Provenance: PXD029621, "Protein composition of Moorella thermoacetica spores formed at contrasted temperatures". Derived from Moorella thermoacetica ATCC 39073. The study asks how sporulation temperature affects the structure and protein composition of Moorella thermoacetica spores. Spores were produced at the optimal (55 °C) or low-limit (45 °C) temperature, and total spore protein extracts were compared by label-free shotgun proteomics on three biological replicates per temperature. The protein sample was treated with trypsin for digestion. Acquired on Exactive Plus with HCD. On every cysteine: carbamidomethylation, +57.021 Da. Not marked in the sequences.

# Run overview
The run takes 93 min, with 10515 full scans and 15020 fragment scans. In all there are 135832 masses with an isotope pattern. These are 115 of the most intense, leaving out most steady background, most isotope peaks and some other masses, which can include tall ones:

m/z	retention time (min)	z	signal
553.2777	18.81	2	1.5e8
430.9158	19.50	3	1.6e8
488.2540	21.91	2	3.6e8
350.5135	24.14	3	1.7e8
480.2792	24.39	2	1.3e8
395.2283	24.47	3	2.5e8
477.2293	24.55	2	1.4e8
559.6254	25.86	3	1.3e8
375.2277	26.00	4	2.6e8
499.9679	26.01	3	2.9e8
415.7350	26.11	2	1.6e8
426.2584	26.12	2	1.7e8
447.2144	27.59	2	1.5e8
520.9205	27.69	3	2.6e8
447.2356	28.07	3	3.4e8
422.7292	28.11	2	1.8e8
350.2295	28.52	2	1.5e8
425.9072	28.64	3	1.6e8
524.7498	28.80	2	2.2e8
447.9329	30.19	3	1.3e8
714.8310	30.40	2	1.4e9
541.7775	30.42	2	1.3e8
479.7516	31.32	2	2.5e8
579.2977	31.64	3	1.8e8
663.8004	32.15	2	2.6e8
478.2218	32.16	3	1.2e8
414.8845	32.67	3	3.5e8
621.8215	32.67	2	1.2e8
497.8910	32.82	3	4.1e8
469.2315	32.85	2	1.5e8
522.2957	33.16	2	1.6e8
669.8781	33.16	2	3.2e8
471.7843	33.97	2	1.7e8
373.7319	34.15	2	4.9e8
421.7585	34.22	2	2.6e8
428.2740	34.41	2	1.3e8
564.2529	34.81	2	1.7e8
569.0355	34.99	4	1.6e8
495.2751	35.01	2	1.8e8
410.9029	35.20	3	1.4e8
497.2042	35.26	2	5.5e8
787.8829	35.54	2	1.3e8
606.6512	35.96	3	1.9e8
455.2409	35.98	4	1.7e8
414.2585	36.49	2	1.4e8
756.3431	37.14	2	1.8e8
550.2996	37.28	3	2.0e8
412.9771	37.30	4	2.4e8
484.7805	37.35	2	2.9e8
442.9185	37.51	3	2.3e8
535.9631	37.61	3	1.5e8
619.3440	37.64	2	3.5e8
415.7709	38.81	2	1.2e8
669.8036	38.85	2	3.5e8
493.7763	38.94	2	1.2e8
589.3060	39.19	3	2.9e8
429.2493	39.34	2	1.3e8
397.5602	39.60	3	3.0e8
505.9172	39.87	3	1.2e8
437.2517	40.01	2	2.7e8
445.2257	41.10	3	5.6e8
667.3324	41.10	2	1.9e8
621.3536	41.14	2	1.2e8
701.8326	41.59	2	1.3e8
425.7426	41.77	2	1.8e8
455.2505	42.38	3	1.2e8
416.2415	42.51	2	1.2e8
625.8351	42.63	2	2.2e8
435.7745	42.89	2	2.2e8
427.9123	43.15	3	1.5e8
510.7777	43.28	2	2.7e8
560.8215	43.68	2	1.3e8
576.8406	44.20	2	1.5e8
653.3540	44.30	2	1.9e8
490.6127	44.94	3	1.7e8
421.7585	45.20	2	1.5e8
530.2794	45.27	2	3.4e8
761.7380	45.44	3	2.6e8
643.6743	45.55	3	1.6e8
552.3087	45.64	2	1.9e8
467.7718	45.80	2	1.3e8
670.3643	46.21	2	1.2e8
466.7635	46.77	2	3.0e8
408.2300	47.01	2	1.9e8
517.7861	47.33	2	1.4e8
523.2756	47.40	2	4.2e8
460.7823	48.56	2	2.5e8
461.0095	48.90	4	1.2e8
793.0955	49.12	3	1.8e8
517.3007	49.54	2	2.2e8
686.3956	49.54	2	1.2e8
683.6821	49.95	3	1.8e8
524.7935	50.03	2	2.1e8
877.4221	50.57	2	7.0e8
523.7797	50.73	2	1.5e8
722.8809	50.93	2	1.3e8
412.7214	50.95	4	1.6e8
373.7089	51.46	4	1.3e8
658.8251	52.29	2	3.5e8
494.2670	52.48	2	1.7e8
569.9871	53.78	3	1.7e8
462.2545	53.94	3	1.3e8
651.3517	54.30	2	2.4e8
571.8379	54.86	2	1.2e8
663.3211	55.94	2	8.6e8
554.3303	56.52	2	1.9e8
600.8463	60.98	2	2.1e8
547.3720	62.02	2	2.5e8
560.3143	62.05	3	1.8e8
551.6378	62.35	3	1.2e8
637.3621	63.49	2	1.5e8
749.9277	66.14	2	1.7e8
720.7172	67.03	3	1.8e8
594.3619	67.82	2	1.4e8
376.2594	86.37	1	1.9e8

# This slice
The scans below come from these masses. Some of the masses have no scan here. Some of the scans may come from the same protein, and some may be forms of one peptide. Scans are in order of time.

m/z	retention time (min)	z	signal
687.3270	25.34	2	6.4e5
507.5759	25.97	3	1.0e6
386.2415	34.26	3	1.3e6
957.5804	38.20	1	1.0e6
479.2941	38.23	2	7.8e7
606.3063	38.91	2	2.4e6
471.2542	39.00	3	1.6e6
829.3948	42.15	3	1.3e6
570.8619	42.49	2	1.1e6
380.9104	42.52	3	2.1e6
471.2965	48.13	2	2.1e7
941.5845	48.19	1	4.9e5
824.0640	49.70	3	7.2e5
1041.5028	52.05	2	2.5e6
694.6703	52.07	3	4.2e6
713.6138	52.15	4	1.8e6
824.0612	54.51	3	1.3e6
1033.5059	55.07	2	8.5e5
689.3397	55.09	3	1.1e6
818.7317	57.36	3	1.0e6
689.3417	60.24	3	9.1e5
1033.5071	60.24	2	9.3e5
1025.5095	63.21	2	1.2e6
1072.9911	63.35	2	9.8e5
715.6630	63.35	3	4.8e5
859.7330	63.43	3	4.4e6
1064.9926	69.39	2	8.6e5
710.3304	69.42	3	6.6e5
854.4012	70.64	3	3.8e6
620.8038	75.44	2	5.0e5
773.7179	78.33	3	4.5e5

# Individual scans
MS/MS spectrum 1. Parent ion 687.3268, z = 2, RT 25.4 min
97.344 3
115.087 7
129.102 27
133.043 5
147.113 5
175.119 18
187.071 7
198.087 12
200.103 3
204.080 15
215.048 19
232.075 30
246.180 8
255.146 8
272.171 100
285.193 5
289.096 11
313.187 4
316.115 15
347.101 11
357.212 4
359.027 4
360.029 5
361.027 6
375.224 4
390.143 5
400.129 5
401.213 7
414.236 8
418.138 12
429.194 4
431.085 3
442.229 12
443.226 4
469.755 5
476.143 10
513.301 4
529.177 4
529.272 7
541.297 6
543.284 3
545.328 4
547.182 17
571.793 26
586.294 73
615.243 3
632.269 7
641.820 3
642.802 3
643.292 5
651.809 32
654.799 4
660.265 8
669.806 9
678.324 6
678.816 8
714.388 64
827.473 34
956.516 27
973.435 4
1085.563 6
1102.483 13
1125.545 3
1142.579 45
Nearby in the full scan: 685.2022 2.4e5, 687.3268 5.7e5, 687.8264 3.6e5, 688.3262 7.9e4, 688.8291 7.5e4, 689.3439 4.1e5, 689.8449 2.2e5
Proposed peptide: ACGEEIKGQEPR
Probability: 99%
Alternative assignments: nothing close
Annotation: 133.04: imm C(cam); 175.12: y1; 187.07: GE internal; 204.08: a2; 232.08: b2; 255.15: y2-17; 272.17: y2; 289.10: b3; 316.12: GEE internal; 347.10: CGE internal; 390.14: a4; 400.13: b4-18; 401.21: y3; 414.24: y7^2; 418.14: b4; 443.23: KGQE internal; 469.76: y8-18^2; 476.14: CGEE internal; 529.27: y4; 543.28: y9^2; 547.18: b5; 571.79: y10^2; 586.29: y5; 632.27: a6; 642.80: y11-18^2; 643.29: y11-17^2; 651.81: y11^2; 660.27: b6; 678.32: precursor-18^2; 678.82: precursor-17^2; 714.39: y6; 827.47: y7; 956.52: y8; 973.44: b9; 1085.56: y9; 1102.48: b10; 1125.55: y10-17; 1142.58: y10

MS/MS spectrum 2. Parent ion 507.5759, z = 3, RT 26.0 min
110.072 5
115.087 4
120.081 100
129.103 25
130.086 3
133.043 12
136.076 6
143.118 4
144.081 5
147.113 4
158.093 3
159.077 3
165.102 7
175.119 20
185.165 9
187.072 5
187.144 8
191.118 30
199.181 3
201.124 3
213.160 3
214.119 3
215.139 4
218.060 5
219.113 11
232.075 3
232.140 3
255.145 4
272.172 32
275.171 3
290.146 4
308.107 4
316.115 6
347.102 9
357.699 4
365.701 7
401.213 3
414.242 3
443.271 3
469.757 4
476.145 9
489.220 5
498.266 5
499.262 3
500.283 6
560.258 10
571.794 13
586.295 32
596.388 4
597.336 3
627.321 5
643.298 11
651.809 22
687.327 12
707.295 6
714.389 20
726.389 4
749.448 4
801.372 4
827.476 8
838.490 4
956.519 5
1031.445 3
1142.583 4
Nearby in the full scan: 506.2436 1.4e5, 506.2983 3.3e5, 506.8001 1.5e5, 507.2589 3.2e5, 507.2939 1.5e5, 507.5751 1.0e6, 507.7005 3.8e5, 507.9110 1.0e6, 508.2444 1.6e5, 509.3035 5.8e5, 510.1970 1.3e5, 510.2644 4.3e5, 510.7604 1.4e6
Relative to scan 1, this peptide measures about 147.07 Da heavier. Shared peaks include scan 1's y5, y6, y7, y7^2, y8, y10, y10^2 and y11^2.
Proposed peptide: FACGEEIKGQEPR
Probability: 99%
Alternative assignments: nothing close
Annotation: 120.08: imm F; 133.04: imm C(cam); 158.09: y1-17; 159.08: GE-28 internal; 175.12: y1; 187.07: GE internal; 191.12: a2; 218.06: CG internal; 219.11: b2; 232.08: AC internal; 255.15: y2-17; 272.17: y2; 316.12: GEE internal; 347.10: CGE internal; 357.70: y6^2; 401.21: y3; 414.24: y7^2; 469.76: y8-18^2; 476.15: CGEE internal; 571.79: y10^2; 586.30: y5; 643.30: y11-17^2; 651.81: y11^2; 687.33: y12^2; 714.39: y6; 827.48: y7; 956.52: y8; 1142.58: y10

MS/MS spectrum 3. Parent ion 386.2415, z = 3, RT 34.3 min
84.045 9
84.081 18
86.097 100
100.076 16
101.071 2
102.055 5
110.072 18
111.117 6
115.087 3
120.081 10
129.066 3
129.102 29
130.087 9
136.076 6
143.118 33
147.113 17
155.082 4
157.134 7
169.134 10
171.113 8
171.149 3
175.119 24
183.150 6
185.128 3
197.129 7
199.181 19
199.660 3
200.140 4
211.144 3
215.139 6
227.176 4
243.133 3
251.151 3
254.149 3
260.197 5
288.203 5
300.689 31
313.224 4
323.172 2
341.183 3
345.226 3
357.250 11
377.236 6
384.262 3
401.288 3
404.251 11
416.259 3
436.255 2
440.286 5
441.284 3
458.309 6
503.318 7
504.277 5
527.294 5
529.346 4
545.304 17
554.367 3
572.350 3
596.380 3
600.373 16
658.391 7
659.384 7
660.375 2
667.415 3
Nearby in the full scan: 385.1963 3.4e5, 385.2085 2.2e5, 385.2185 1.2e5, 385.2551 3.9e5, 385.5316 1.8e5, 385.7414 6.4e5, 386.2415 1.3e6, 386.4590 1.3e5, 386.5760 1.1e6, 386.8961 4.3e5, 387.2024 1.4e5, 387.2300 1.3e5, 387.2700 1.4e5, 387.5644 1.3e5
Proposed peptide: AKIIAGVM[Oxidation]PLK
Probability: 99%
Alternative assignments: nothing close
Annotation: 84.08: imm K-17; 86.10: imm L/I; 129.10: y1-18; 130.09: y1-17; 147.11: y1; 200.14: b2; 260.20: y2; 313.22: b3; 357.25: y3; 440.29: y4-64; 554.37: b6; 596.38: y6-64; 660.38: y6; 667.42: y7-64

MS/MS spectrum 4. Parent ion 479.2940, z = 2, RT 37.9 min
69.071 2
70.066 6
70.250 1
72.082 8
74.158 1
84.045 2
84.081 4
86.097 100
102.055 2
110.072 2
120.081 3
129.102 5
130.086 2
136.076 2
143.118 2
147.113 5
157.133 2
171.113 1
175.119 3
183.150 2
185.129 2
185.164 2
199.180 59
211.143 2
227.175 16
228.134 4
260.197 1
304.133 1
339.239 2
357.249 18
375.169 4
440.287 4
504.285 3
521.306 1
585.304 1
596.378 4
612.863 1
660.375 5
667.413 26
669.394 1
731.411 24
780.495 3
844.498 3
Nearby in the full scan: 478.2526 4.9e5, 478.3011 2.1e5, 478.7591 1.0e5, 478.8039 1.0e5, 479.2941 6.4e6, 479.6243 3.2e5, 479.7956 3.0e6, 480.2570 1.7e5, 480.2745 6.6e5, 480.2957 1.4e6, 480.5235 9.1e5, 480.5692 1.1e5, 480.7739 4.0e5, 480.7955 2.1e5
Compared with scan 3, this peptide measures about 199.13 Da lighter. The peaks in common include scan 3's y1, y2, y3 and y6.
Proposed peptide: IIAGVM[Oxidation]PLK
Probability: 99%
Alternative assignments: nothing close
Annotation: 70.07: imm P; 72.08: imm V; 84.08: imm K-17; 86.10: imm L/I; 129.10: y1-18; 130.09: y1-17; 147.11: y1; 157.13: IA-28 internal; 183.15: PL-28 internal; 185.13: IA internal; 199.18: a2; 211.14: PL internal; 227.18: b2; 228.13: AGV internal; 260.20: y2; 304.13: GVM[Oxidation] internal; 339.24: y3-18; 357.25: y3; 375.17: AGVM[Oxidation] internal; 440.29: y4-64; 504.29: y4; 596.38: y6-64; 660.38: y6; 667.41: y7-64; 731.41: y7; 780.50: y8-64; 844.50: y8

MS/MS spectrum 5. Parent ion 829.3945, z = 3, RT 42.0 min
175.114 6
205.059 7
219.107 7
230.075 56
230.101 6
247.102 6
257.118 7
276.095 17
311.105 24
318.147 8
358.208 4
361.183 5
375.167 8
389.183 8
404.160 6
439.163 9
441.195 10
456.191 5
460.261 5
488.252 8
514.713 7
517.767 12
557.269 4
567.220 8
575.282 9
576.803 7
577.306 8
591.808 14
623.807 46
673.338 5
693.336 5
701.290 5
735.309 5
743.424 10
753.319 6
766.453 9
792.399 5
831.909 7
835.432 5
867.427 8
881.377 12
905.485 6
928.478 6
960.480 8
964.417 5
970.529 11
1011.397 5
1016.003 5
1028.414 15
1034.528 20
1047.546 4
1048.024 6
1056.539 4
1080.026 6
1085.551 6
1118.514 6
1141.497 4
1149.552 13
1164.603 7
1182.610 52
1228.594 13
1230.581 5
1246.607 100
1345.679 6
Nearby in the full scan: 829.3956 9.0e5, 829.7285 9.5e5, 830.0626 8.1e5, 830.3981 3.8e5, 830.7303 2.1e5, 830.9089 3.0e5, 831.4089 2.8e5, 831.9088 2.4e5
Proposed peptide: YMQQSVAGM[Dioxidation]IVPDEIVNRM[Oxidation]EK
Probability: 20%
Alternative assignments: YM[Dioxidation]QQSVAGMIVPDEIVNRM[Oxidation]EK (15%); anything else (65%)
The doubt is over which residue is modified.
Annotation (top candidate): 441.20: VPDE internal; 517.77: y8^2; 575.28: y9^2; 591.81: y10-64^2; 623.81: y10^2; 673.34: y11^2; 693.34: y5; 792.40: y6; 905.49: y7; 970.53: y8-64; 1011.40: b9-17; 1028.41: b9; 1034.53: y8; 1085.55: y9-64; 1141.50: b10; 1149.55: y9; 1182.61: y10-64; 1228.59: y10-18; 1246.61: y10; 1345.68: y11

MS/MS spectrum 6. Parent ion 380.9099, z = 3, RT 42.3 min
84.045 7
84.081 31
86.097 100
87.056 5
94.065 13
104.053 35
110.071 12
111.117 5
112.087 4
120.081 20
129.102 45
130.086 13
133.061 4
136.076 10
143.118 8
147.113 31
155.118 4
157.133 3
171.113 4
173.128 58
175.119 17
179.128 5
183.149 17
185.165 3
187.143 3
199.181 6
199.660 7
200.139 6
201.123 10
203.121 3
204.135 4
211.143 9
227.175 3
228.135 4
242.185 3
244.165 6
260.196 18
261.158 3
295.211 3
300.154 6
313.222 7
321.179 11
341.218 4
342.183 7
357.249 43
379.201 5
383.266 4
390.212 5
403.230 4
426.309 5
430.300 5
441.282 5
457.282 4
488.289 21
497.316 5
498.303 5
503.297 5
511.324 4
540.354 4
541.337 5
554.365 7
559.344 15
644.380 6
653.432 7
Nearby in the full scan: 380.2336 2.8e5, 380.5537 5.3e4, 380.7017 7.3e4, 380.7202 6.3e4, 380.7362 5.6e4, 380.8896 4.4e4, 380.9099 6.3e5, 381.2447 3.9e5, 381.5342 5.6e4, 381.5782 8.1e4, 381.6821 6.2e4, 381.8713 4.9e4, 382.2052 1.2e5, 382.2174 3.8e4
Compared with scan 3, this peptide measures about 15.99 Da lighter. Recurring here: that scan's b2, b3, b6, y1, y2 and y3. Shifted by that mass: scan 3's y6 to 644.38.
Proposed peptide: AKIIAGVMPLK
Probability: 99%
Alternative assignments: nothing close
Annotation: 84.08: imm K-17; 86.10: imm L/I; 104.05: imm M; 129.10: y1-18; 130.09: y1-17; 147.11: y1; 179.13: y3^2; 183.15: PL-28 internal; 199.18: II-28 internal; 200.14: b2; 211.14: PL internal; 227.18: II internal; 228.14: AGV internal; 242.19: y2-18; 260.20: y2; 295.21: b3-18; 313.22: b3; 341.22: IAGV internal; 342.18: MPL internal; 357.25: y3; 426.31: b4; 488.29: y4; 554.37: b6; 644.38: y6; 653.43: b7

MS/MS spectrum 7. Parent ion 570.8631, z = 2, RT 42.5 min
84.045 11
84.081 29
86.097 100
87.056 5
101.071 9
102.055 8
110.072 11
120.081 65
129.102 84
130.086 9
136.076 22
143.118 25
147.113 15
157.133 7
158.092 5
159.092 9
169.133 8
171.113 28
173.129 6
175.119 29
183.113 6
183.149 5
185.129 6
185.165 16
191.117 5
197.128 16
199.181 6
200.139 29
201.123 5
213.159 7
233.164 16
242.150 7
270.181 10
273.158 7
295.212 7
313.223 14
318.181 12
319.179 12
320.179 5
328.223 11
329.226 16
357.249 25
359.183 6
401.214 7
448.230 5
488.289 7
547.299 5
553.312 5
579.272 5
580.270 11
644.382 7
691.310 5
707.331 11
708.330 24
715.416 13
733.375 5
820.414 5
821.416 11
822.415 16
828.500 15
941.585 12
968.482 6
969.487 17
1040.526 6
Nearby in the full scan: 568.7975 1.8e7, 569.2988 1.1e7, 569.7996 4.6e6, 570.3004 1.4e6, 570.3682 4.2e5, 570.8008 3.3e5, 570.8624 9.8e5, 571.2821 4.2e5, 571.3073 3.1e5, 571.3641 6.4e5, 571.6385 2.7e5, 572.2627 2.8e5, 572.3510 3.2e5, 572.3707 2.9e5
Same neutral mass as scan 6, at another charge and at about the same time. Recurring here: scan 6's b2, b3, y1, y3, y4 and y6.
Proposed peptide: AKIIAGVMPLK
Probability: 99%
Alternative assignments: nothing close
Annotation: 84.08: imm K-17; 86.10: imm L/I; 129.10: y1-18; 130.09: y1-17; 147.11: y1; 183.11: b2-17; 200.14: b2; 242.15: IAG internal; 295.21: b3-18; 313.22: b3; 357.25: y3; 488.29: y4; 644.38: y6; 715.42: y7; 828.50: y8; 941.59: y9

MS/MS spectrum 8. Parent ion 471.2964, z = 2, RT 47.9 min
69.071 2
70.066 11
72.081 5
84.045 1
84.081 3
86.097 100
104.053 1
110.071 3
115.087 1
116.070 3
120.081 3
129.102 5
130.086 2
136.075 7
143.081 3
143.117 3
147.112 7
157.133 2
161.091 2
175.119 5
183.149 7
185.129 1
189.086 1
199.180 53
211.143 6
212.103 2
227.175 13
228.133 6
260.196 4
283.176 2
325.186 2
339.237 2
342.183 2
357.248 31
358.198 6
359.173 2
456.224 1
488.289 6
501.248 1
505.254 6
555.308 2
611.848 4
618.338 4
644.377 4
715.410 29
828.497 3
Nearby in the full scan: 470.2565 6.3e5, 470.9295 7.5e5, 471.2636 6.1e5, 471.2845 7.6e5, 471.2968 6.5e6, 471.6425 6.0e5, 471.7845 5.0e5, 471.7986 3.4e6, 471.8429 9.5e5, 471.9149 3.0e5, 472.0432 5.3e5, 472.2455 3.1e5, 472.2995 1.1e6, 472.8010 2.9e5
Compared with scan 4, the neutral mass is about 16.00 Da lighter. Shared peaks include scan 4's b2, y1, y2 and y3. Moved by the same mass: scan 4's y4 to 488.29, y6 to 644.38, y7 to 715.41, y8 to 828.50.
Proposed peptide: IIAGVMPLK
Probability: 99%
Alternative assignments: nothing close
Annotation: 70.07: imm P; 72.08: imm V; 84.08: imm K-17; 86.10: imm L/I; 104.05: imm M; 129.10: y1-18; 130.09: y1-17; 147.11: y1; 157.13: IA-28 internal; 183.15: PL-28 internal; 185.13: IA internal; 199.18: a2; 211.14: PL internal; 227.18: b2; 228.13: AGV internal; 260.20: y2; 339.24: y3-18; 342.18: MPL internal; 357.25: y3; 359.17: AGVM internal; 488.29: y4; 644.38: y6; 715.41: y7; 828.50: y8

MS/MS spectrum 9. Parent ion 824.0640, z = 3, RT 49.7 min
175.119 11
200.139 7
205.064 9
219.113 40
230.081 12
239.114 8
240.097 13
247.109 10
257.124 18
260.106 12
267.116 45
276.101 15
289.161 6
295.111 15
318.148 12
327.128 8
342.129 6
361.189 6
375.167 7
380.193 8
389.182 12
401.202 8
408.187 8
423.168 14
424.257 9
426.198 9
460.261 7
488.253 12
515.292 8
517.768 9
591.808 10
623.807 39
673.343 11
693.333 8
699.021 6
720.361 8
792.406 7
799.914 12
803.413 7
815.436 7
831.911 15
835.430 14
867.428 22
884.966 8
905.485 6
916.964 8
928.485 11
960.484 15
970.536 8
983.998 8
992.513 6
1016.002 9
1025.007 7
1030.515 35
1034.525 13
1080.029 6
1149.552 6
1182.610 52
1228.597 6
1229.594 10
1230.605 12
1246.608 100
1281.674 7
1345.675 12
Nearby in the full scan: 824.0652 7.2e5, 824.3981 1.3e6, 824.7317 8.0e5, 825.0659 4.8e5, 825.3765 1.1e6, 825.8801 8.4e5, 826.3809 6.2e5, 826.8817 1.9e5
Proposed peptide: YMQQSVAGM[Oxidation]IVPDEIVNRM[Oxidation]EK
Probability: 99%
Alternative assignments: nothing close
Annotation: 205.06: GM[Oxidation] internal; 257.12: QQ internal; 260.11: MQ internal; 267.12: a2; 276.10: AGM[Oxidation] internal; 295.11: b2; 318.15: GM[Oxidation]I internal; 342.13: PDE internal; 375.17: VAGM[Oxidation] internal; 389.18: AGM[Oxidation]I internal; 423.17: b3; 515.29: y4-64; 517.77: y8^2; 591.81: y10-64^2; 623.81: y10^2; 673.34: y11^2; 693.33: y5; 792.41: y6; 799.91: y14-64^2; 831.91: y14^2; 835.43: y15-64^2; 867.43: y15^2; 884.97: y16-64^2; 905.49: y7; 916.96: y16^2; 928.49: y17-64^2; 960.48: y17^2; 970.54: y8-64; 1034.53: y8; 1080.03: y19-17^2; 1149.55: y9; 1182.61: y10-64; 1228.60: y10-18; 1246.61: y10; 1281.67: y11-64; 1345.68: y11

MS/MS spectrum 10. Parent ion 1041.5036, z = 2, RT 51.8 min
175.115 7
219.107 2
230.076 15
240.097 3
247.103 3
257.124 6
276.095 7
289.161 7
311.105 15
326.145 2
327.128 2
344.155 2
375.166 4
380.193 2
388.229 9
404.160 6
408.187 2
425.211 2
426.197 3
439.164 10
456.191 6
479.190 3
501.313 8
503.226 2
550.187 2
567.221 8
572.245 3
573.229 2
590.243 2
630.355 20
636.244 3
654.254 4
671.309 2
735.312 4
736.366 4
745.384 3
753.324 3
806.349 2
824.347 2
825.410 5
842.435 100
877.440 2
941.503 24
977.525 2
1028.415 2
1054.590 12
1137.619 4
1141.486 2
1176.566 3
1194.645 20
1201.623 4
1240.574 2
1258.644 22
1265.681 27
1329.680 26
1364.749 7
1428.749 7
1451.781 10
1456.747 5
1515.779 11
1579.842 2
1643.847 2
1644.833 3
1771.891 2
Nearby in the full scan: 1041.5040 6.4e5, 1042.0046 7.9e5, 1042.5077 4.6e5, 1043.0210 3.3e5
Proposed peptide: YM[Oxidation]QQSVAGM[Oxidation]IVPDEIVNR
Probability: 99%
Alternative assignments: nothing close
Annotation: 257.12: QQ internal; 289.16: y2; 311.11: b2; 326.15: QQS-18 internal; 344.16: QQS internal; 375.17: b3-64; 388.23: y3; 404.16: M[Oxidation]QQ internal; 439.16: b3; 501.31: y4; 503.23: b4-64; 567.22: b4; 630.36: y5; 636.24: b5-18; 654.25: b5; 735.31: b6-18; 745.38: y6; 753.32: b6; 806.35: b7-18; 825.41: y7-17; 842.44: y7; 877.44: y16-18^2; 941.50: y8; 1028.42: b9; 1054.59: y9; 1137.62: y10-64; 1176.57: b11-64; 1194.65: y11-64; 1201.62: y10; 1240.57: b11; 1258.64: y11; 1265.68: y12-64; 1329.68: y12; 1364.75: y13-64; 1428.75: y13; 1451.78: y14-64; 1515.78: y14; 1579.84: y15-64; 1643.85: y15; 1771.89: y16

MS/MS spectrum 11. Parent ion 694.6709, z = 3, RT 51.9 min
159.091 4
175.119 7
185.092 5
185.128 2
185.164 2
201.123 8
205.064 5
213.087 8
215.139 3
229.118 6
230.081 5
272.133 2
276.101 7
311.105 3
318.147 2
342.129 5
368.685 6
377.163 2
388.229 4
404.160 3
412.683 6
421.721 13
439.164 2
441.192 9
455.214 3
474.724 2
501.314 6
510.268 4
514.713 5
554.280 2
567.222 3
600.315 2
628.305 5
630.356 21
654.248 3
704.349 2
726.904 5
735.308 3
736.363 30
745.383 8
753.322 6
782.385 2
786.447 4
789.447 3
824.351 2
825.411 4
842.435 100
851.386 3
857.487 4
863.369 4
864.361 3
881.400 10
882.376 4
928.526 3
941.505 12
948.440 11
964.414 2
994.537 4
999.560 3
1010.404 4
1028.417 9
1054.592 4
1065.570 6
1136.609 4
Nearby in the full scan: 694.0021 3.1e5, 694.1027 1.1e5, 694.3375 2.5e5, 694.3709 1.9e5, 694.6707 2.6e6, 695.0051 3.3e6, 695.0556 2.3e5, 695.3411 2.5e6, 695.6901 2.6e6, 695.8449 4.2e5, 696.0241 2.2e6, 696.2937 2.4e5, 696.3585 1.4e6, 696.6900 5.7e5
Same neutral mass as scan 10, in a different charge state and at about the same time. Shared peaks include scan 10's b9, y3, y4, y5, y6, y7, y8 and y9.
Proposed peptide: YM[Oxidation]QQSVAGM[Oxidation]IVPDEIVNR
Probability: 99%
Alternative assignments: nothing close
Annotation: 175.12: y1; 185.09: PD-28 internal; 205.06: GM[Oxidation] internal; 213.09: PD internal; 272.13: y2-17; 276.10: M[Oxidation]Q internal; 311.11: b2; 318.15: GM[Oxidation]I internal; 342.13: PDE internal; 388.23: y3; 404.16: M[Oxidation]QQ internal; 421.72: y7^2; 439.16: b3; 455.21: PDEI internal; 501.31: y4; 554.28: PDEIV internal; 567.22: b4; 630.36: y5; 654.25: b5; 735.31: b6-18; 745.38: y6; 753.32: b6; 825.41: y7-17; 842.44: y7; 863.37: b8-18; 864.36: b8-17; 941.51: y8; 964.41: b9-64; 1010.40: b9-18; 1028.42: b9; 1054.59: y9

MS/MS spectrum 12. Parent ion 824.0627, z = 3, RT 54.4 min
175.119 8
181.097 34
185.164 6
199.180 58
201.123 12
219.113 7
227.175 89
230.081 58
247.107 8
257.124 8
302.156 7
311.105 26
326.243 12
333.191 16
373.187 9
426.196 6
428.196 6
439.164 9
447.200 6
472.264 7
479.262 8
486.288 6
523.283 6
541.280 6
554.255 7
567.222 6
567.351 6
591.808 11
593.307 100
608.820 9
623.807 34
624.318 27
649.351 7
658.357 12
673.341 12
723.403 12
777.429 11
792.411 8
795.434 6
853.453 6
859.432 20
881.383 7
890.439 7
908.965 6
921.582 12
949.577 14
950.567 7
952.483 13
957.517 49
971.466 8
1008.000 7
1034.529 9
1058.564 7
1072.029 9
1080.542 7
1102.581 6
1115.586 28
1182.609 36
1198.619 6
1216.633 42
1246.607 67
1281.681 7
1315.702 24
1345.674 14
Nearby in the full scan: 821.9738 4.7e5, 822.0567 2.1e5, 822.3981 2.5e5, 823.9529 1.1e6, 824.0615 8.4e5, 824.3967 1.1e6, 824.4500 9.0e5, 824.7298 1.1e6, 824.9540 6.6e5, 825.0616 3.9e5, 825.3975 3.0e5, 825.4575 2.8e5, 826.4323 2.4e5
Same precursor as scan 9, but 5 min later. A modification may sit on another residue here, which would move the fragments between the two sites. Recurring here: that scan's y8, y10, y10^2, y11 and y11^2.
Proposed peptide: YM[Oxidation]QQSVAGMIVPDEIVNRM[Oxidation]EK
Probability: 99%
Alternative assignments: nothing close
Annotation: 247.11: b2-64; 311.11: b2; 373.19: AGMI internal; 439.16: b3; 567.22: b4; 591.81: y10-64^2; 623.81: y10^2; 673.34: y11^2; 859.43: y15^2; 881.38: b8; 908.97: y16^2; 952.48: y17^2; 1008.00: y18-17^2; 1034.53: y8; 1072.03: y19-17^2; 1080.54: y19^2; 1182.61: y10-64; 1246.61: y10; 1281.68: y11-64; 1345.67: y11

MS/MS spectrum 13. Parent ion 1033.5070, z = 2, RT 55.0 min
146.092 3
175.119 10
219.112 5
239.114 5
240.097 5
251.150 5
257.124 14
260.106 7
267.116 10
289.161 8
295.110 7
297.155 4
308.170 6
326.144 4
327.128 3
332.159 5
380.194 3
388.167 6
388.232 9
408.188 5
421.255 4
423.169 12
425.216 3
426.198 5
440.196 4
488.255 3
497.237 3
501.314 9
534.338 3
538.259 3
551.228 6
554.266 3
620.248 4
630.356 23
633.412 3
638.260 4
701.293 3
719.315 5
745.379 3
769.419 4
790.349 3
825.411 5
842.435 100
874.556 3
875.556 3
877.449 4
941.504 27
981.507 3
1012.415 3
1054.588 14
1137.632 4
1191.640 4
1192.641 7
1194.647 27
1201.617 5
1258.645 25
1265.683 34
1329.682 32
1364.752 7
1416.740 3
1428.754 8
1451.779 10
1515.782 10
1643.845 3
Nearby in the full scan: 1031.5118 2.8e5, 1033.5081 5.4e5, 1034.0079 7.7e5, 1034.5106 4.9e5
Relative to scan 11, this peptide measures about 15.99 Da lighter. Shared peaks include that scan's y1, y3, y4, y5, y6, y7, y8 and y9. Moved by the same mass: that scan's b2 to 295.11, b3 to 423.17, b4 to 551.23, b5 to 638.26, b9 to 1012.42.
Proposed peptide: YMQQSVAGM[Oxidation]IVPDEIVNR
Probability: 99%
Alternative assignments: nothing close
Annotation: 175.12: y1; 257.12: QQ internal; 260.11: MQ internal; 267.12: a2; 289.16: y2; 295.11: b2; 388.17: MQQ internal; 388.23: y3; 423.17: b3; 501.31: y4; 551.23: b4; 620.25: b5-18; 630.36: y5; 638.26: b5; 719.32: b6-18; 745.38: y6; 790.35: b7-18; 825.41: y7-17; 842.44: y7; 877.45: y16-18^2; 941.50: y8; 1012.42: b9; 1054.59: y9; 1137.63: y10-64; 1194.65: y11-64; 1201.62: y10; 1258.65: y11; 1265.68: y12-64; 1329.68: y12; 1364.75: y13-64; 1428.75: y13; 1451.78: y14-64; 1515.78: y14; 1643.85: y15
Probably mixed in: IHGILVQLPLPDHIDEKK/2 at m/z 1033.09, with 251.15: b2; 308.17: b3; 421.26: b4; 534.34: b5; 633.41: b6; 769.42: y6; 874.56: b8; 1191.64: y10

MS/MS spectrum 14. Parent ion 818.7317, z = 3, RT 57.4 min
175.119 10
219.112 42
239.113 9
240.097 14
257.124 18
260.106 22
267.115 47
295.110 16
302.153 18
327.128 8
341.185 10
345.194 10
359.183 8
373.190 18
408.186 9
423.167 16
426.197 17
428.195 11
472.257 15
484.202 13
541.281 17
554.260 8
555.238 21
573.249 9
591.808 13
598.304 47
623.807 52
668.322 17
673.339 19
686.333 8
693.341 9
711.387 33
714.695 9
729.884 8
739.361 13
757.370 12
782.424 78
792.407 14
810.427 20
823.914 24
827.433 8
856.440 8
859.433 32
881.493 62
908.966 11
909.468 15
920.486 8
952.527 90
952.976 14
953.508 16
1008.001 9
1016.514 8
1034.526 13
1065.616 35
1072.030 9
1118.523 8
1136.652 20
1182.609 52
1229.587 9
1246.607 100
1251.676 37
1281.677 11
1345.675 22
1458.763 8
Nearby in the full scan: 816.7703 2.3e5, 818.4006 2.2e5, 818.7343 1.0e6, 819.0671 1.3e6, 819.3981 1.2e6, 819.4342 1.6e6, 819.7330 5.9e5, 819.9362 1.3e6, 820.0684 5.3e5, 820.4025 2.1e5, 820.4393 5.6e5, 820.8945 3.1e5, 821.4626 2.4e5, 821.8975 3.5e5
Relative to scan 12, this peptide measures about 15.99 Da lighter. The peaks in common include that scan's y8, y10, y10^2, y11, y11^2, y15^2 and y16^2. Moved by the same mass: scan 12's b2 to 295.11, b3 to 423.17.
Proposed peptide: YMQQSVAGMIVPDEIVNRM[Oxidation]EK
Probability: 99%
Alternative assignments: nothing close
Annotation: 260.11: AGM internal; 267.12: a2; 295.11: b2; 302.15: GMI internal; 373.19: AGMI internal; 423.17: b3; 591.81: y10-64^2; 623.81: y10^2; 668.32: PDEIVN internal; 673.34: y11^2; 729.88: y12^2; 792.41: y6; 823.91: y14^2; 827.43: y15-64^2; 859.43: y15^2; 908.97: y16^2; 909.47: y16^2+i; 1034.53: y8; 1072.03: y19-17^2; 1182.61: y10-64; 1229.59: y10-17; 1246.61: y10; 1281.68: y11-64; 1345.68: y11; 1458.76: y12
Probably mixed in: ETGVDALAVAIGTAHGR/2 at m/z 819.43, with 175.12: y1; 541.28: y5; 573.25: b6; 598.30: y6; 686.33: b7; 711.39: y7; 757.37: b8; 782.42: y8; 856.44: b9; 881.49: y9; 952.53: y10; 1065.62: y11; 1136.65: y12; 1251.68: y13

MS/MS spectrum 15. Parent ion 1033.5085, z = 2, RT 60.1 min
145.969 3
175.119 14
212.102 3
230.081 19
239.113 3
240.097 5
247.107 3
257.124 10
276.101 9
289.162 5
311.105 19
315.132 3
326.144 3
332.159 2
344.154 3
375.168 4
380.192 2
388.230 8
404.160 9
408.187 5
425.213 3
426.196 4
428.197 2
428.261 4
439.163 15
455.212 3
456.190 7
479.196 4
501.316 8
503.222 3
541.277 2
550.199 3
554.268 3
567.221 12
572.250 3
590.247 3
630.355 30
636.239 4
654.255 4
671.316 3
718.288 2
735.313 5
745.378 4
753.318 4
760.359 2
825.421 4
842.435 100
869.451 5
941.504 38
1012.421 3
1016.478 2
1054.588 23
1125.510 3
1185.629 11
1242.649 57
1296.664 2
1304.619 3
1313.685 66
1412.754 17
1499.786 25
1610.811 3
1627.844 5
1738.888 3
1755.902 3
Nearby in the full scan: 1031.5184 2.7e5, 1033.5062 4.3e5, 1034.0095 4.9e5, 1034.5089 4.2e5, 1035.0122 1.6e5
Same precursor as scan 13, but 5 min later. A modification may sit on another residue here, which would move the fragments between the two sites. Recurring here: scan 13's y2, y3, y4, y5, y6, y7, y8 and y9.
Proposed peptide: YM[Oxidation]QQSVAGMIVPDEIVNR
Probability: 99%
Alternative assignments: nothing close
Annotation: 175.12: y1; 247.11: b2-64; 257.12: QQ internal; 276.10: M[Oxidation]Q internal; 289.16: y2; 311.11: b2; 326.14: QQS-18 internal; 344.15: QQS internal; 375.17: b3-64; 388.23: y3; 404.16: M[Oxidation]QQ internal; 439.16: b3; 455.21: PDEI internal; 501.32: y4; 503.22: b4-64; 550.20: b4-17; 567.22: b4; 630.36: y5; 636.24: b5-18; 654.26: b5; 735.31: b6-18; 745.38: y6; 753.32: b6; 760.36: b7-64; 842.44: y7; 869.45: y16-18^2; 941.50: y8; 1012.42: b9; 1054.59: y9; 1125.51: b10; 1185.63: y10; 1242.65: y11; 1296.66: y12-17; 1313.69: y12; 1412.75: y13; 1499.79: y14; 1610.81: y15-17; 1627.84: y15; 1738.89: y16-17; 1755.90: y16

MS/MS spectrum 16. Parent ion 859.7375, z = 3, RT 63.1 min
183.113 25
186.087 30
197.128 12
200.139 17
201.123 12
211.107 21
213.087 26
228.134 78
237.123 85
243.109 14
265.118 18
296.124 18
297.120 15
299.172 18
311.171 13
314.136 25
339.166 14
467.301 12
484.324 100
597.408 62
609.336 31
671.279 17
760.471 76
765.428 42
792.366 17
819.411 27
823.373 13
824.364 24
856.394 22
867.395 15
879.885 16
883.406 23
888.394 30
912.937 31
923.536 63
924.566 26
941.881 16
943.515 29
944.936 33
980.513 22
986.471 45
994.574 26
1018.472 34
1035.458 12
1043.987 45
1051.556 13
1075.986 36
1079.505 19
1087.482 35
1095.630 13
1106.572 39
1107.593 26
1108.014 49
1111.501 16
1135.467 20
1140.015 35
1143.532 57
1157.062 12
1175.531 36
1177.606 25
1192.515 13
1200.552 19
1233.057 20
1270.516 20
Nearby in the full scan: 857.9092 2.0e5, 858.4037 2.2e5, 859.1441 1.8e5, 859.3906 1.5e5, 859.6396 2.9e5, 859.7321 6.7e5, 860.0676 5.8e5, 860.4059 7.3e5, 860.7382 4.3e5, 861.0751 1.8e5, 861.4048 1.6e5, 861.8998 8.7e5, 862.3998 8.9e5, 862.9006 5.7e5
Proposed peptide: INAGADFIQTQCIFDM[Oxidation]ERFER
Probability: 90%
Alternative assignments: nothing close
Annotation: 200.14: a2; 211.11: b2-17; 228.13: b2; 243.11: NAG internal; 299.17: b3; 339.17: b4-17; 792.37: y12-64^2; 819.41: y6-64; 824.36: y12^2; 856.39: y13-64^2; 879.89: y13-17^2; 883.41: y6; 888.39: y13^2; 912.94: y14-64^2; 944.94: y14^2; 986.47: y15-64^2; 1018.47: y15^2; 1043.99: y16-64^2; 1075.99: y16^2; 1079.51: y17-64^2; 1108.01: y18-64^2; 1111.50: y17^2; 1140.02: y18^2; 1143.53: y19-64^2; 1175.53: y19^2

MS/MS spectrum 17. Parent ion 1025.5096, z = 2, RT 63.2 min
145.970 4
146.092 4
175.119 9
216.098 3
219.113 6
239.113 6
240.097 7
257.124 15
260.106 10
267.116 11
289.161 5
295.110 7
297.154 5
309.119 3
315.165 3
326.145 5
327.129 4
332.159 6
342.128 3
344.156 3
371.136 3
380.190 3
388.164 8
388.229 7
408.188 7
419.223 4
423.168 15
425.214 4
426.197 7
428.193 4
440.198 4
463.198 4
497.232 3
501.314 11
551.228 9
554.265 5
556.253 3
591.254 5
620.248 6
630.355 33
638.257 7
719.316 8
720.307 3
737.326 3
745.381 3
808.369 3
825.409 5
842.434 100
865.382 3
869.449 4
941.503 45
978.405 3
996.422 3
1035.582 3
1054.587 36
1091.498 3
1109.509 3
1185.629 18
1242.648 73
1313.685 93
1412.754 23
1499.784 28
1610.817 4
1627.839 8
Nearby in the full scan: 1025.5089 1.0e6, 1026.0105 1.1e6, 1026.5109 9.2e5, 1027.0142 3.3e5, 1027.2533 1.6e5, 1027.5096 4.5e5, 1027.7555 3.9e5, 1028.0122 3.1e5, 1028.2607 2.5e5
Against scan 13, the neutral mass is about 15.99 Da lighter. Shared peaks include that scan's y2, y3, y4, y5, y6, y7, y8 and y9. Moved by the same mass: that scan's b9 to 996.42, y10 to 1185.63, y11 to 1242.65, y12 to 1313.69, y13 to 1412.75.
Proposed peptide: YMQQSVAGMIVPDEIVNR
Probability: 99%
Alternative assignments: nothing close
Annotation: 175.12: y1; 216.10: QS internal; 257.12: QQ internal; 260.11: MQ internal; 267.12: a2; 289.16: y2; 295.11: b2; 297.15: QSV-18 internal; 315.17: QSV internal; 326.15: QQS-18 internal; 342.13: PDE internal; 344.16: QQS internal; 388.16: MQQ internal; 388.23: y3; 423.17: b3; 501.31: y4; 551.23: b4; 620.25: b5-18; 630.36: y5; 638.26: b5; 719.32: b6-18; 720.31: b6-17; 737.33: b6; 745.38: y6; 808.37: b7; 825.41: y7-17; 842.43: y7; 865.38: b8; 869.45: y16-18^2; 941.50: y8; 996.42: b9; 1054.59: y9; 1091.50: b10-18; 1109.51: b10; 1185.63: y10; 1242.65: y11; 1313.69: y12; 1412.75: y13; 1499.78: y14; 1610.82: y15-17; 1627.84: y15

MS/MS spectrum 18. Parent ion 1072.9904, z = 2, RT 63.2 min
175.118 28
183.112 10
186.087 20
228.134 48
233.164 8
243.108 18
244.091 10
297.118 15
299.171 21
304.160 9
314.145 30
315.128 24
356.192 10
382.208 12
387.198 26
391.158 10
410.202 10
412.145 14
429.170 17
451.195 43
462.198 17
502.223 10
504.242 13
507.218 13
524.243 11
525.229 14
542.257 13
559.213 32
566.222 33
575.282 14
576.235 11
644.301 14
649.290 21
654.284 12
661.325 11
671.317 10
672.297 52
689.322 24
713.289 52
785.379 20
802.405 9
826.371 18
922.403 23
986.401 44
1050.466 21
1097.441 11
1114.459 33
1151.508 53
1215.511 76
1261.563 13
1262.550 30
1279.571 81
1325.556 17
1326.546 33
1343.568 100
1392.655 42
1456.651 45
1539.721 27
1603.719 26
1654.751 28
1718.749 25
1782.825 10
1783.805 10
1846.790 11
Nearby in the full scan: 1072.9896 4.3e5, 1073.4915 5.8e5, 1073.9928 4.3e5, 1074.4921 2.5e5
Proposed peptide: INAGADFIQTQCIFDM[Oxidation]ER
Probability: 99%
Alternative assignments: nothing close
Annotation: 175.12: y1; 186.09: NA internal; 228.13: b2; 243.11: NAG internal; 244.09: GAD internal; 299.17: b3; 304.16: y2; 314.15: NAGA internal; 315.13: AGAD internal; 356.19: b4; 387.20: y3-64; 391.16: GADF internal; 410.20: b5-17; 451.20: y3; 502.22: y4-64; 504.24: DFIQ internal; 524.24: b6-18; 525.23: b6-17; 542.26: b6; 566.22: y4; 649.29: y5-64; 661.33: a7; 671.32: b7-18; 689.32: b7; 713.29: y5; 785.38: b8-17; 802.41: b8; 826.37: y6; 922.40: y7-64; 986.40: y7; 1050.47: y8-64; 1097.44: y8-17; 1114.46: y8; 1151.51: y9-64; 1215.51: y9; 1279.57: y10-64; 1325.56: y10-18; 1326.55: y10-17; 1343.57: y10; 1392.66: y11-64; 1456.65: y11; 1539.72: y12-64; 1603.72: y12; 1654.75: y13-64; 1718.75: y13; 1846.79: y15

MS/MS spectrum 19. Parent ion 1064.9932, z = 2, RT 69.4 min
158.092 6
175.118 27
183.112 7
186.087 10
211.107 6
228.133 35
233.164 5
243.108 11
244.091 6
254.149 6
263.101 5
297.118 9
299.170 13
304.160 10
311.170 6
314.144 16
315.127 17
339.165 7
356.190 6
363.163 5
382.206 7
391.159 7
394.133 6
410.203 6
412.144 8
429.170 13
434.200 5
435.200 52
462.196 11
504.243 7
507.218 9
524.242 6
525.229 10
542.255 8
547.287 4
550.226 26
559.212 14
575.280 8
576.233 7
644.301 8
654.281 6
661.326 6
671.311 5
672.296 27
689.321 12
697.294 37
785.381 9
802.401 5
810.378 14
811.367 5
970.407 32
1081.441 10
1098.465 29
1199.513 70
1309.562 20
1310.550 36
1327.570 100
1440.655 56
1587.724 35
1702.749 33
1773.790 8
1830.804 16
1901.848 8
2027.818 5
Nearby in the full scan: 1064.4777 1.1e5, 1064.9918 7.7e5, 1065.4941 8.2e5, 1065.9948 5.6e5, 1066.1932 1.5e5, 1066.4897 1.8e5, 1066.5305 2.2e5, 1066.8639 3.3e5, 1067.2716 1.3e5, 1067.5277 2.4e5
Against scan 18, this peptide measures about 15.99 Da lighter. The peaks in common include that scan's b2, b3, b4, b6, b7, b8, y1 and y2. Shifted by that mass: scan 18's y3 to 435.20, y4 to 550.23, y5 to 697.29, y6 to 810.38, y7 to 970.41.
Proposed peptide: INAGADFIQTQCIFDMER
Probability: 98%
Alternative assignments: nothing close
Annotation: 158.09: y1-17; 175.12: y1; 186.09: NA internal; 211.11: b2-17; 228.13: b2; 243.11: NAG internal; 244.09: GAD internal; 263.10: DF internal; 299.17: b3; 304.16: y2; 314.14: NAGA internal; 315.13: AGAD internal; 339.17: b4-17; 356.19: b4; 391.16: GADF internal; 410.20: b5-17; 435.20: y3; 504.24: DFIQ internal; 524.24: b6-18; 525.23: b6-17; 542.26: b6; 550.23: y4; 661.33: a7; 671.31: b7-18; 672.30: b7-17; 689.32: b7; 697.29: y5; 785.38: b8-17; 802.40: b8; 810.38: y6; 970.41: y7; 1081.44: y8-17; 1098.47: y8; 1199.51: y9; 1309.56: y10-18; 1310.55: y10-17; 1327.57: y10; 1440.66: y11; 1587.72: y12; 1702.75: y13; 1773.79: y14; 1830.80: y15; 1901.85: y16

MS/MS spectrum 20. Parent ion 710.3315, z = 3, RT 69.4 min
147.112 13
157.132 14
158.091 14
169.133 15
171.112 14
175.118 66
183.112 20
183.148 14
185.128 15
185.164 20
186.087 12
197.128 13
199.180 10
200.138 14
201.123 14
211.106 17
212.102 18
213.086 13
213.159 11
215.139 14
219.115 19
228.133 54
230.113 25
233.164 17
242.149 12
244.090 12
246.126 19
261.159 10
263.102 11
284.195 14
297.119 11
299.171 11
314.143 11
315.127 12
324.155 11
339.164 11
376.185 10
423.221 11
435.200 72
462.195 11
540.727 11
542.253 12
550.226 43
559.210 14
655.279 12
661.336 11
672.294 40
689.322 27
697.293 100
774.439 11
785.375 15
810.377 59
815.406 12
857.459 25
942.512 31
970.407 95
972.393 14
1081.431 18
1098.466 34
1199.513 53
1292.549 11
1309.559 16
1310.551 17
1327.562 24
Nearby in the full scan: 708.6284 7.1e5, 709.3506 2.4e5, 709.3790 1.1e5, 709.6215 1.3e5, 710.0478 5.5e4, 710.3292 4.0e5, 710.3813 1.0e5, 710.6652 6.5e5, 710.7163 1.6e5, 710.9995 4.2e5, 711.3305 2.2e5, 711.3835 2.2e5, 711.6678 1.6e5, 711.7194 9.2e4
The same neutral mass as scan 19, in a different charge state and at about the same time. The peaks in common include that scan's y3, y4, y5, y6, y7, y8, y9 and y10.
Proposed peptide: INAGADFIQTQCIFDMER
Probability: 99%
Alternative assignments: nothing close
Annotation: 158.09: y1-17; 175.12: y1; 186.09: NA internal; 200.14: a2; 211.11: b2-17; 212.10: QT-18 internal; 228.13: b2; 230.11: QT internal; 233.16: FI-28 internal; 242.15: IQ internal; 244.09: GAD internal; 261.16: FI internal; 263.10: DF internal; 299.17: b3; 314.14: NAGA internal; 315.13: AGAD internal; 339.16: b4-17; 376.19: DFI internal; 435.20: y3; 540.73: y8-18^2; 542.25: b6; 550.23: y4; 655.28: y10-18^2; 672.29: b7-17; 689.32: b7; 697.29: y5; 785.38: b8-17; 810.38: y6; 970.41: y7; 1081.43: y8-17; 1098.47: y8; 1199.51: y9; 1309.56: y10-18; 1310.55: y10-17; 1327.56: y10

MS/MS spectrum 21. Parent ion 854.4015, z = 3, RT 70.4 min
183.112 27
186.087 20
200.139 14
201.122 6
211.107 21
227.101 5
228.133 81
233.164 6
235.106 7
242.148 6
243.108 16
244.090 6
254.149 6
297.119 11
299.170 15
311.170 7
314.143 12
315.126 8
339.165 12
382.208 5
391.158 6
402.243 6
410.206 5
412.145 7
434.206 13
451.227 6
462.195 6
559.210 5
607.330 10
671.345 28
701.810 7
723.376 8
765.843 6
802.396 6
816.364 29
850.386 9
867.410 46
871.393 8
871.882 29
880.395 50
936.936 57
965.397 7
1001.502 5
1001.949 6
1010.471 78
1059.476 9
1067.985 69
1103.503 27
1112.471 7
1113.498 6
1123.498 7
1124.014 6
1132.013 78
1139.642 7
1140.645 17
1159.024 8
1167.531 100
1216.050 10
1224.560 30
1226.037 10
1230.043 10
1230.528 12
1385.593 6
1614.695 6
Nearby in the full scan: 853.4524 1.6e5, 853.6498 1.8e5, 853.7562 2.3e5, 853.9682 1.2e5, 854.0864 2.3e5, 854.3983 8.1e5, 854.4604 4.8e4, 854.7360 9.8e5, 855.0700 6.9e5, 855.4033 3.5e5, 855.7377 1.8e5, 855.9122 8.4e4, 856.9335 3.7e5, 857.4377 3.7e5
Against scan 16, the neutral mass is about 16.01 Da lighter. Recurring here: that scan's b2 and b3. Shifted by that mass, divided by the ion's charge: that scan's y6 to 867.41, y12^2 to 816.36, y13^2 to 880.40, y14^2 to 936.94, y15^2 to 1010.47.
Proposed peptide: INAGADFIQTQCIFDMERFER
Probability: 99%
Alternative assignments: nothing close
Annotation: 186.09: NA internal; 200.14: a2; 211.11: b2-17; 228.13: b2; 242.15: IQ internal; 243.11: NAG internal; 244.09: GAD internal; 299.17: b3; 314.14: NAGA internal; 315.13: AGAD internal; 339.17: b4-17; 391.16: GADF internal; 410.21: b5-17; 434.21: y6^2; 451.23: y3; 607.33: y4; 701.81: y10^2; 765.84: y11^2; 816.36: y12^2; 850.39: y6-17; 867.41: y6; 871.39: y13-18^2; 871.88: y13-17^2; 880.40: y13^2; 936.94: y14^2; 1001.95: y15-17^2; 1010.47: y15^2; 1059.48: y16-17^2; 1067.99: y16^2; 1103.50: y17^2; 1112.47: y8-17; 1123.50: y18-17^2; 1132.01: y18^2; 1159.02: y19-17^2; 1167.53: y19^2; 1224.56: y20^2; 1385.59: y10-17; 1614.70: y12-17

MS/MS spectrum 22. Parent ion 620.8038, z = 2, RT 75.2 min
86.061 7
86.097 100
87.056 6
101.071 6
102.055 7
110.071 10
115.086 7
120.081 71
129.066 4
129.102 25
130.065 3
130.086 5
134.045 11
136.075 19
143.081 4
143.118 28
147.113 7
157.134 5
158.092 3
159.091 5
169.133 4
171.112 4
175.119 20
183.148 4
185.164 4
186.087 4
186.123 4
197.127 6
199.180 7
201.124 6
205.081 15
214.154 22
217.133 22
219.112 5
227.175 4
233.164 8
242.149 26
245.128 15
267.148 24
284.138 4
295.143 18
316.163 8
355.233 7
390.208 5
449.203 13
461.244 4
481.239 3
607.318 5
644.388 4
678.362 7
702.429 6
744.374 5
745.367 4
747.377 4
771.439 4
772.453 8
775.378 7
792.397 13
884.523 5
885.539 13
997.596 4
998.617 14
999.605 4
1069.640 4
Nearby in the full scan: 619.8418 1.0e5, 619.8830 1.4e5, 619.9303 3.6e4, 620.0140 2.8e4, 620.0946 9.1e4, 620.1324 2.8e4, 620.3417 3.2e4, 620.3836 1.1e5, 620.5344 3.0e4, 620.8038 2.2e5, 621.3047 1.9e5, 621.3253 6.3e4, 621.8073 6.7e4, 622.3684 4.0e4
Proposed peptide: FFIGAAANPFAD
Probability: 99%
Alternative assignments: nothing close
Annotation: 86.10: imm L/I; 87.06: imm N; 101.07: GA-28 internal; 115.09: AA-28 internal; 120.08: imm F; 129.07: GA internal; 134.05: y1; 143.08: AA internal; 143.12: IG-28 internal; 158.09: AN-28 internal; 171.11: IG internal; 186.09: AN internal; 205.08: y2; 217.13: PF-28 internal; 219.11: FA internal; 242.15: IGA internal; 245.13: PF internal; 267.15: a2; 295.14: b2; 316.16: PFA internal; 449.20: y4; 607.32: b6; 678.36: b7; 775.38: b8-17; 792.40: b8

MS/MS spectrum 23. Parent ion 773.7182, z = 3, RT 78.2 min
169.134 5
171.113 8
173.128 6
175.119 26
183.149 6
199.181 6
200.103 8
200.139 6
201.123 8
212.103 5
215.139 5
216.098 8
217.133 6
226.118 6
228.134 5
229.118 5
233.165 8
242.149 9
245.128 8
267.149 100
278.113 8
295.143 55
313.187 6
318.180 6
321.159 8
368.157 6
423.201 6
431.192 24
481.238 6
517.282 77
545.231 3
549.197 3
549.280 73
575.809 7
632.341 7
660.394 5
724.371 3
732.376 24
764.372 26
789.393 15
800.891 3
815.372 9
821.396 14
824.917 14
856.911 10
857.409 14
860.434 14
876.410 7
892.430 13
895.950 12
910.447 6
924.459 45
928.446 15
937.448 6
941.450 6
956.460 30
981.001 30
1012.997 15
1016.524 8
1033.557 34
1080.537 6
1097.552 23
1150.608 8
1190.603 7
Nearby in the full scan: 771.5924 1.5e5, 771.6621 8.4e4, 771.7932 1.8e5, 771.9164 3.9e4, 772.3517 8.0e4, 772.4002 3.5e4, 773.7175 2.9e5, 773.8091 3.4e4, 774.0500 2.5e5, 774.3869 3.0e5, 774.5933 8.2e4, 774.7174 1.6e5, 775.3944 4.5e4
Proposed peptide: FFIGAAANPFADPFEFRVM[Oxidation]R
Probability: 90%
Alternative assignments: nothing close
Annotation: 171.11: IG internal; 175.12: y1; 200.10: GAA internal; 212.10: NP internal; 217.13: PF-28 internal; 242.15: IGA internal; 245.13: PF internal; 267.15: a2; 295.14: b2; 313.19: IGAA internal; 318.18: FIG internal; 431.19: PFAD internal; 517.28: y8-64^2; 549.28: y8^2; 660.39: y5-64; 732.38: y12-64^2; 764.37: y12^2; 789.39: y13-64^2; 821.40: y13^2; 824.92: y14-64^2; 856.91: y14^2; 857.41: y14^2+i; 860.43: y15-64^2; 892.43: y15^2; 924.46: y17-64^2; 941.45: b17-17^2; 956.46: y17^2; 981.00: y18-64^2; 1013.00: y18^2; 1033.56: y8-64; 1097.55: y8

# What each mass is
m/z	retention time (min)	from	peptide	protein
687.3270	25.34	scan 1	ACGEEIKGQEPR	Methylenetetrahydrofolate reductase (Q2RJ84)
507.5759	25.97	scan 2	FACGEEIKGQEPR	Methylenetetrahydrofolate reductase (Q2RJ84)
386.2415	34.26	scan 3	AKIIAGVM[Oxidation]PLK	Methylenetetrahydrofolate reductase (Q2RJ84)
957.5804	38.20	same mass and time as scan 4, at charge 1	IIAGVM[Oxidation]PLK	Methylenetetrahydrofolate reductase (Q2RJ84)
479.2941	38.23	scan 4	IIAGVM[Oxidation]PLK	Methylenetetrahydrofolate reductase (Q2RJ84)
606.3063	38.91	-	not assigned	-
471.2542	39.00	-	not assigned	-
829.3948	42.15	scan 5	YMQQSVAGM[Dioxidation]IVPDEIVNRM[Oxidation]EK (only a guess)	Methylenetetrahydrofolate reductase (Q2RJ84), if the peptide is right
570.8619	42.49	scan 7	AKIIAGVMPLK	Methylenetetrahydrofolate reductase (Q2RJ84)
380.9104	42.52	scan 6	AKIIAGVMPLK	Methylenetetrahydrofolate reductase (Q2RJ84)
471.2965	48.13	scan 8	IIAGVMPLK	Methylenetetrahydrofolate reductase (Q2RJ84)
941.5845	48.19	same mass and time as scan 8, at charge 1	IIAGVMPLK	Methylenetetrahydrofolate reductase (Q2RJ84)
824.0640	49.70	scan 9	YMQQSVAGM[Oxidation]IVPDEIVNRM[Oxidation]EK	Methylenetetrahydrofolate reductase (Q2RJ84)
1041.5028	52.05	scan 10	YM[Oxidation]QQSVAGM[Oxidation]IVPDEIVNR	Methylenetetrahydrofolate reductase (Q2RJ84)
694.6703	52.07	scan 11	YM[Oxidation]QQSVAGM[Oxidation]IVPDEIVNR	Methylenetetrahydrofolate reductase (Q2RJ84)
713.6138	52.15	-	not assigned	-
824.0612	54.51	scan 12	YM[Oxidation]QQSVAGMIVPDEIVNRM[Oxidation]EK	Methylenetetrahydrofolate reductase (Q2RJ84)
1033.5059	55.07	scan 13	YMQQSVAGM[Oxidation]IVPDEIVNR	Methylenetetrahydrofolate reductase (Q2RJ84)
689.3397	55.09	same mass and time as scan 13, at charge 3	YMQQSVAGM[Oxidation]IVPDEIVNR	Methylenetetrahydrofolate reductase (Q2RJ84)
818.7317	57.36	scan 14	YMQQSVAGMIVPDEIVNRM[Oxidation]EK	Methylenetetrahydrofolate reductase (Q2RJ84)
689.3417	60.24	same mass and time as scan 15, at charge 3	YM[Oxidation]QQSVAGMIVPDEIVNR	Methylenetetrahydrofolate reductase (Q2RJ84)
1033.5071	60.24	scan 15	YM[Oxidation]QQSVAGMIVPDEIVNR	Methylenetetrahydrofolate reductase (Q2RJ84)
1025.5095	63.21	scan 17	YMQQSVAGMIVPDEIVNR	Methylenetetrahydrofolate reductase (Q2RJ84)
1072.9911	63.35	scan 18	INAGADFIQTQCIFDM[Oxidation]ER	Methylenetetrahydrofolate reductase (Q2RJ84)
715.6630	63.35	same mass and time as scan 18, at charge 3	INAGADFIQTQCIFDM[Oxidation]ER	Methylenetetrahydrofolate reductase (Q2RJ84)
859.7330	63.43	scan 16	INAGADFIQTQCIFDM[Oxidation]ERFER	Methylenetetrahydrofolate reductase (Q2RJ84)
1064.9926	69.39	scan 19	INAGADFIQTQCIFDMER	Methylenetetrahydrofolate reductase (Q2RJ84)
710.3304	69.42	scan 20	INAGADFIQTQCIFDMER	Methylenetetrahydrofolate reductase (Q2RJ84)
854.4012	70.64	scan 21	INAGADFIQTQCIFDMERFER	Methylenetetrahydrofolate reductase (Q2RJ84)
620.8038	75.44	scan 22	FFIGAAANPFAD	Methylenetetrahydrofolate reductase (Q2RJ84)
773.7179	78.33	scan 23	FFIGAAANPFADPFEFRVM[Oxidation]R	Methylenetetrahydrofolate reductase (Q2RJ84)

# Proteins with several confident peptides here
- Scans 1, 2, 3, 4, 6, 7, 8, 9, 10, 11, 12, 13, 14, 15, 16, 17, 18, 19, 20, 21, 22 and 23: 10 peptides of Methylenetetrahydrofolate reductase (Moth_1191, Q2RJ84). These scans cover residues 143-175, 180-200, 214-224 and 231-251 of its 306 residues. Scan 5 may belong here too.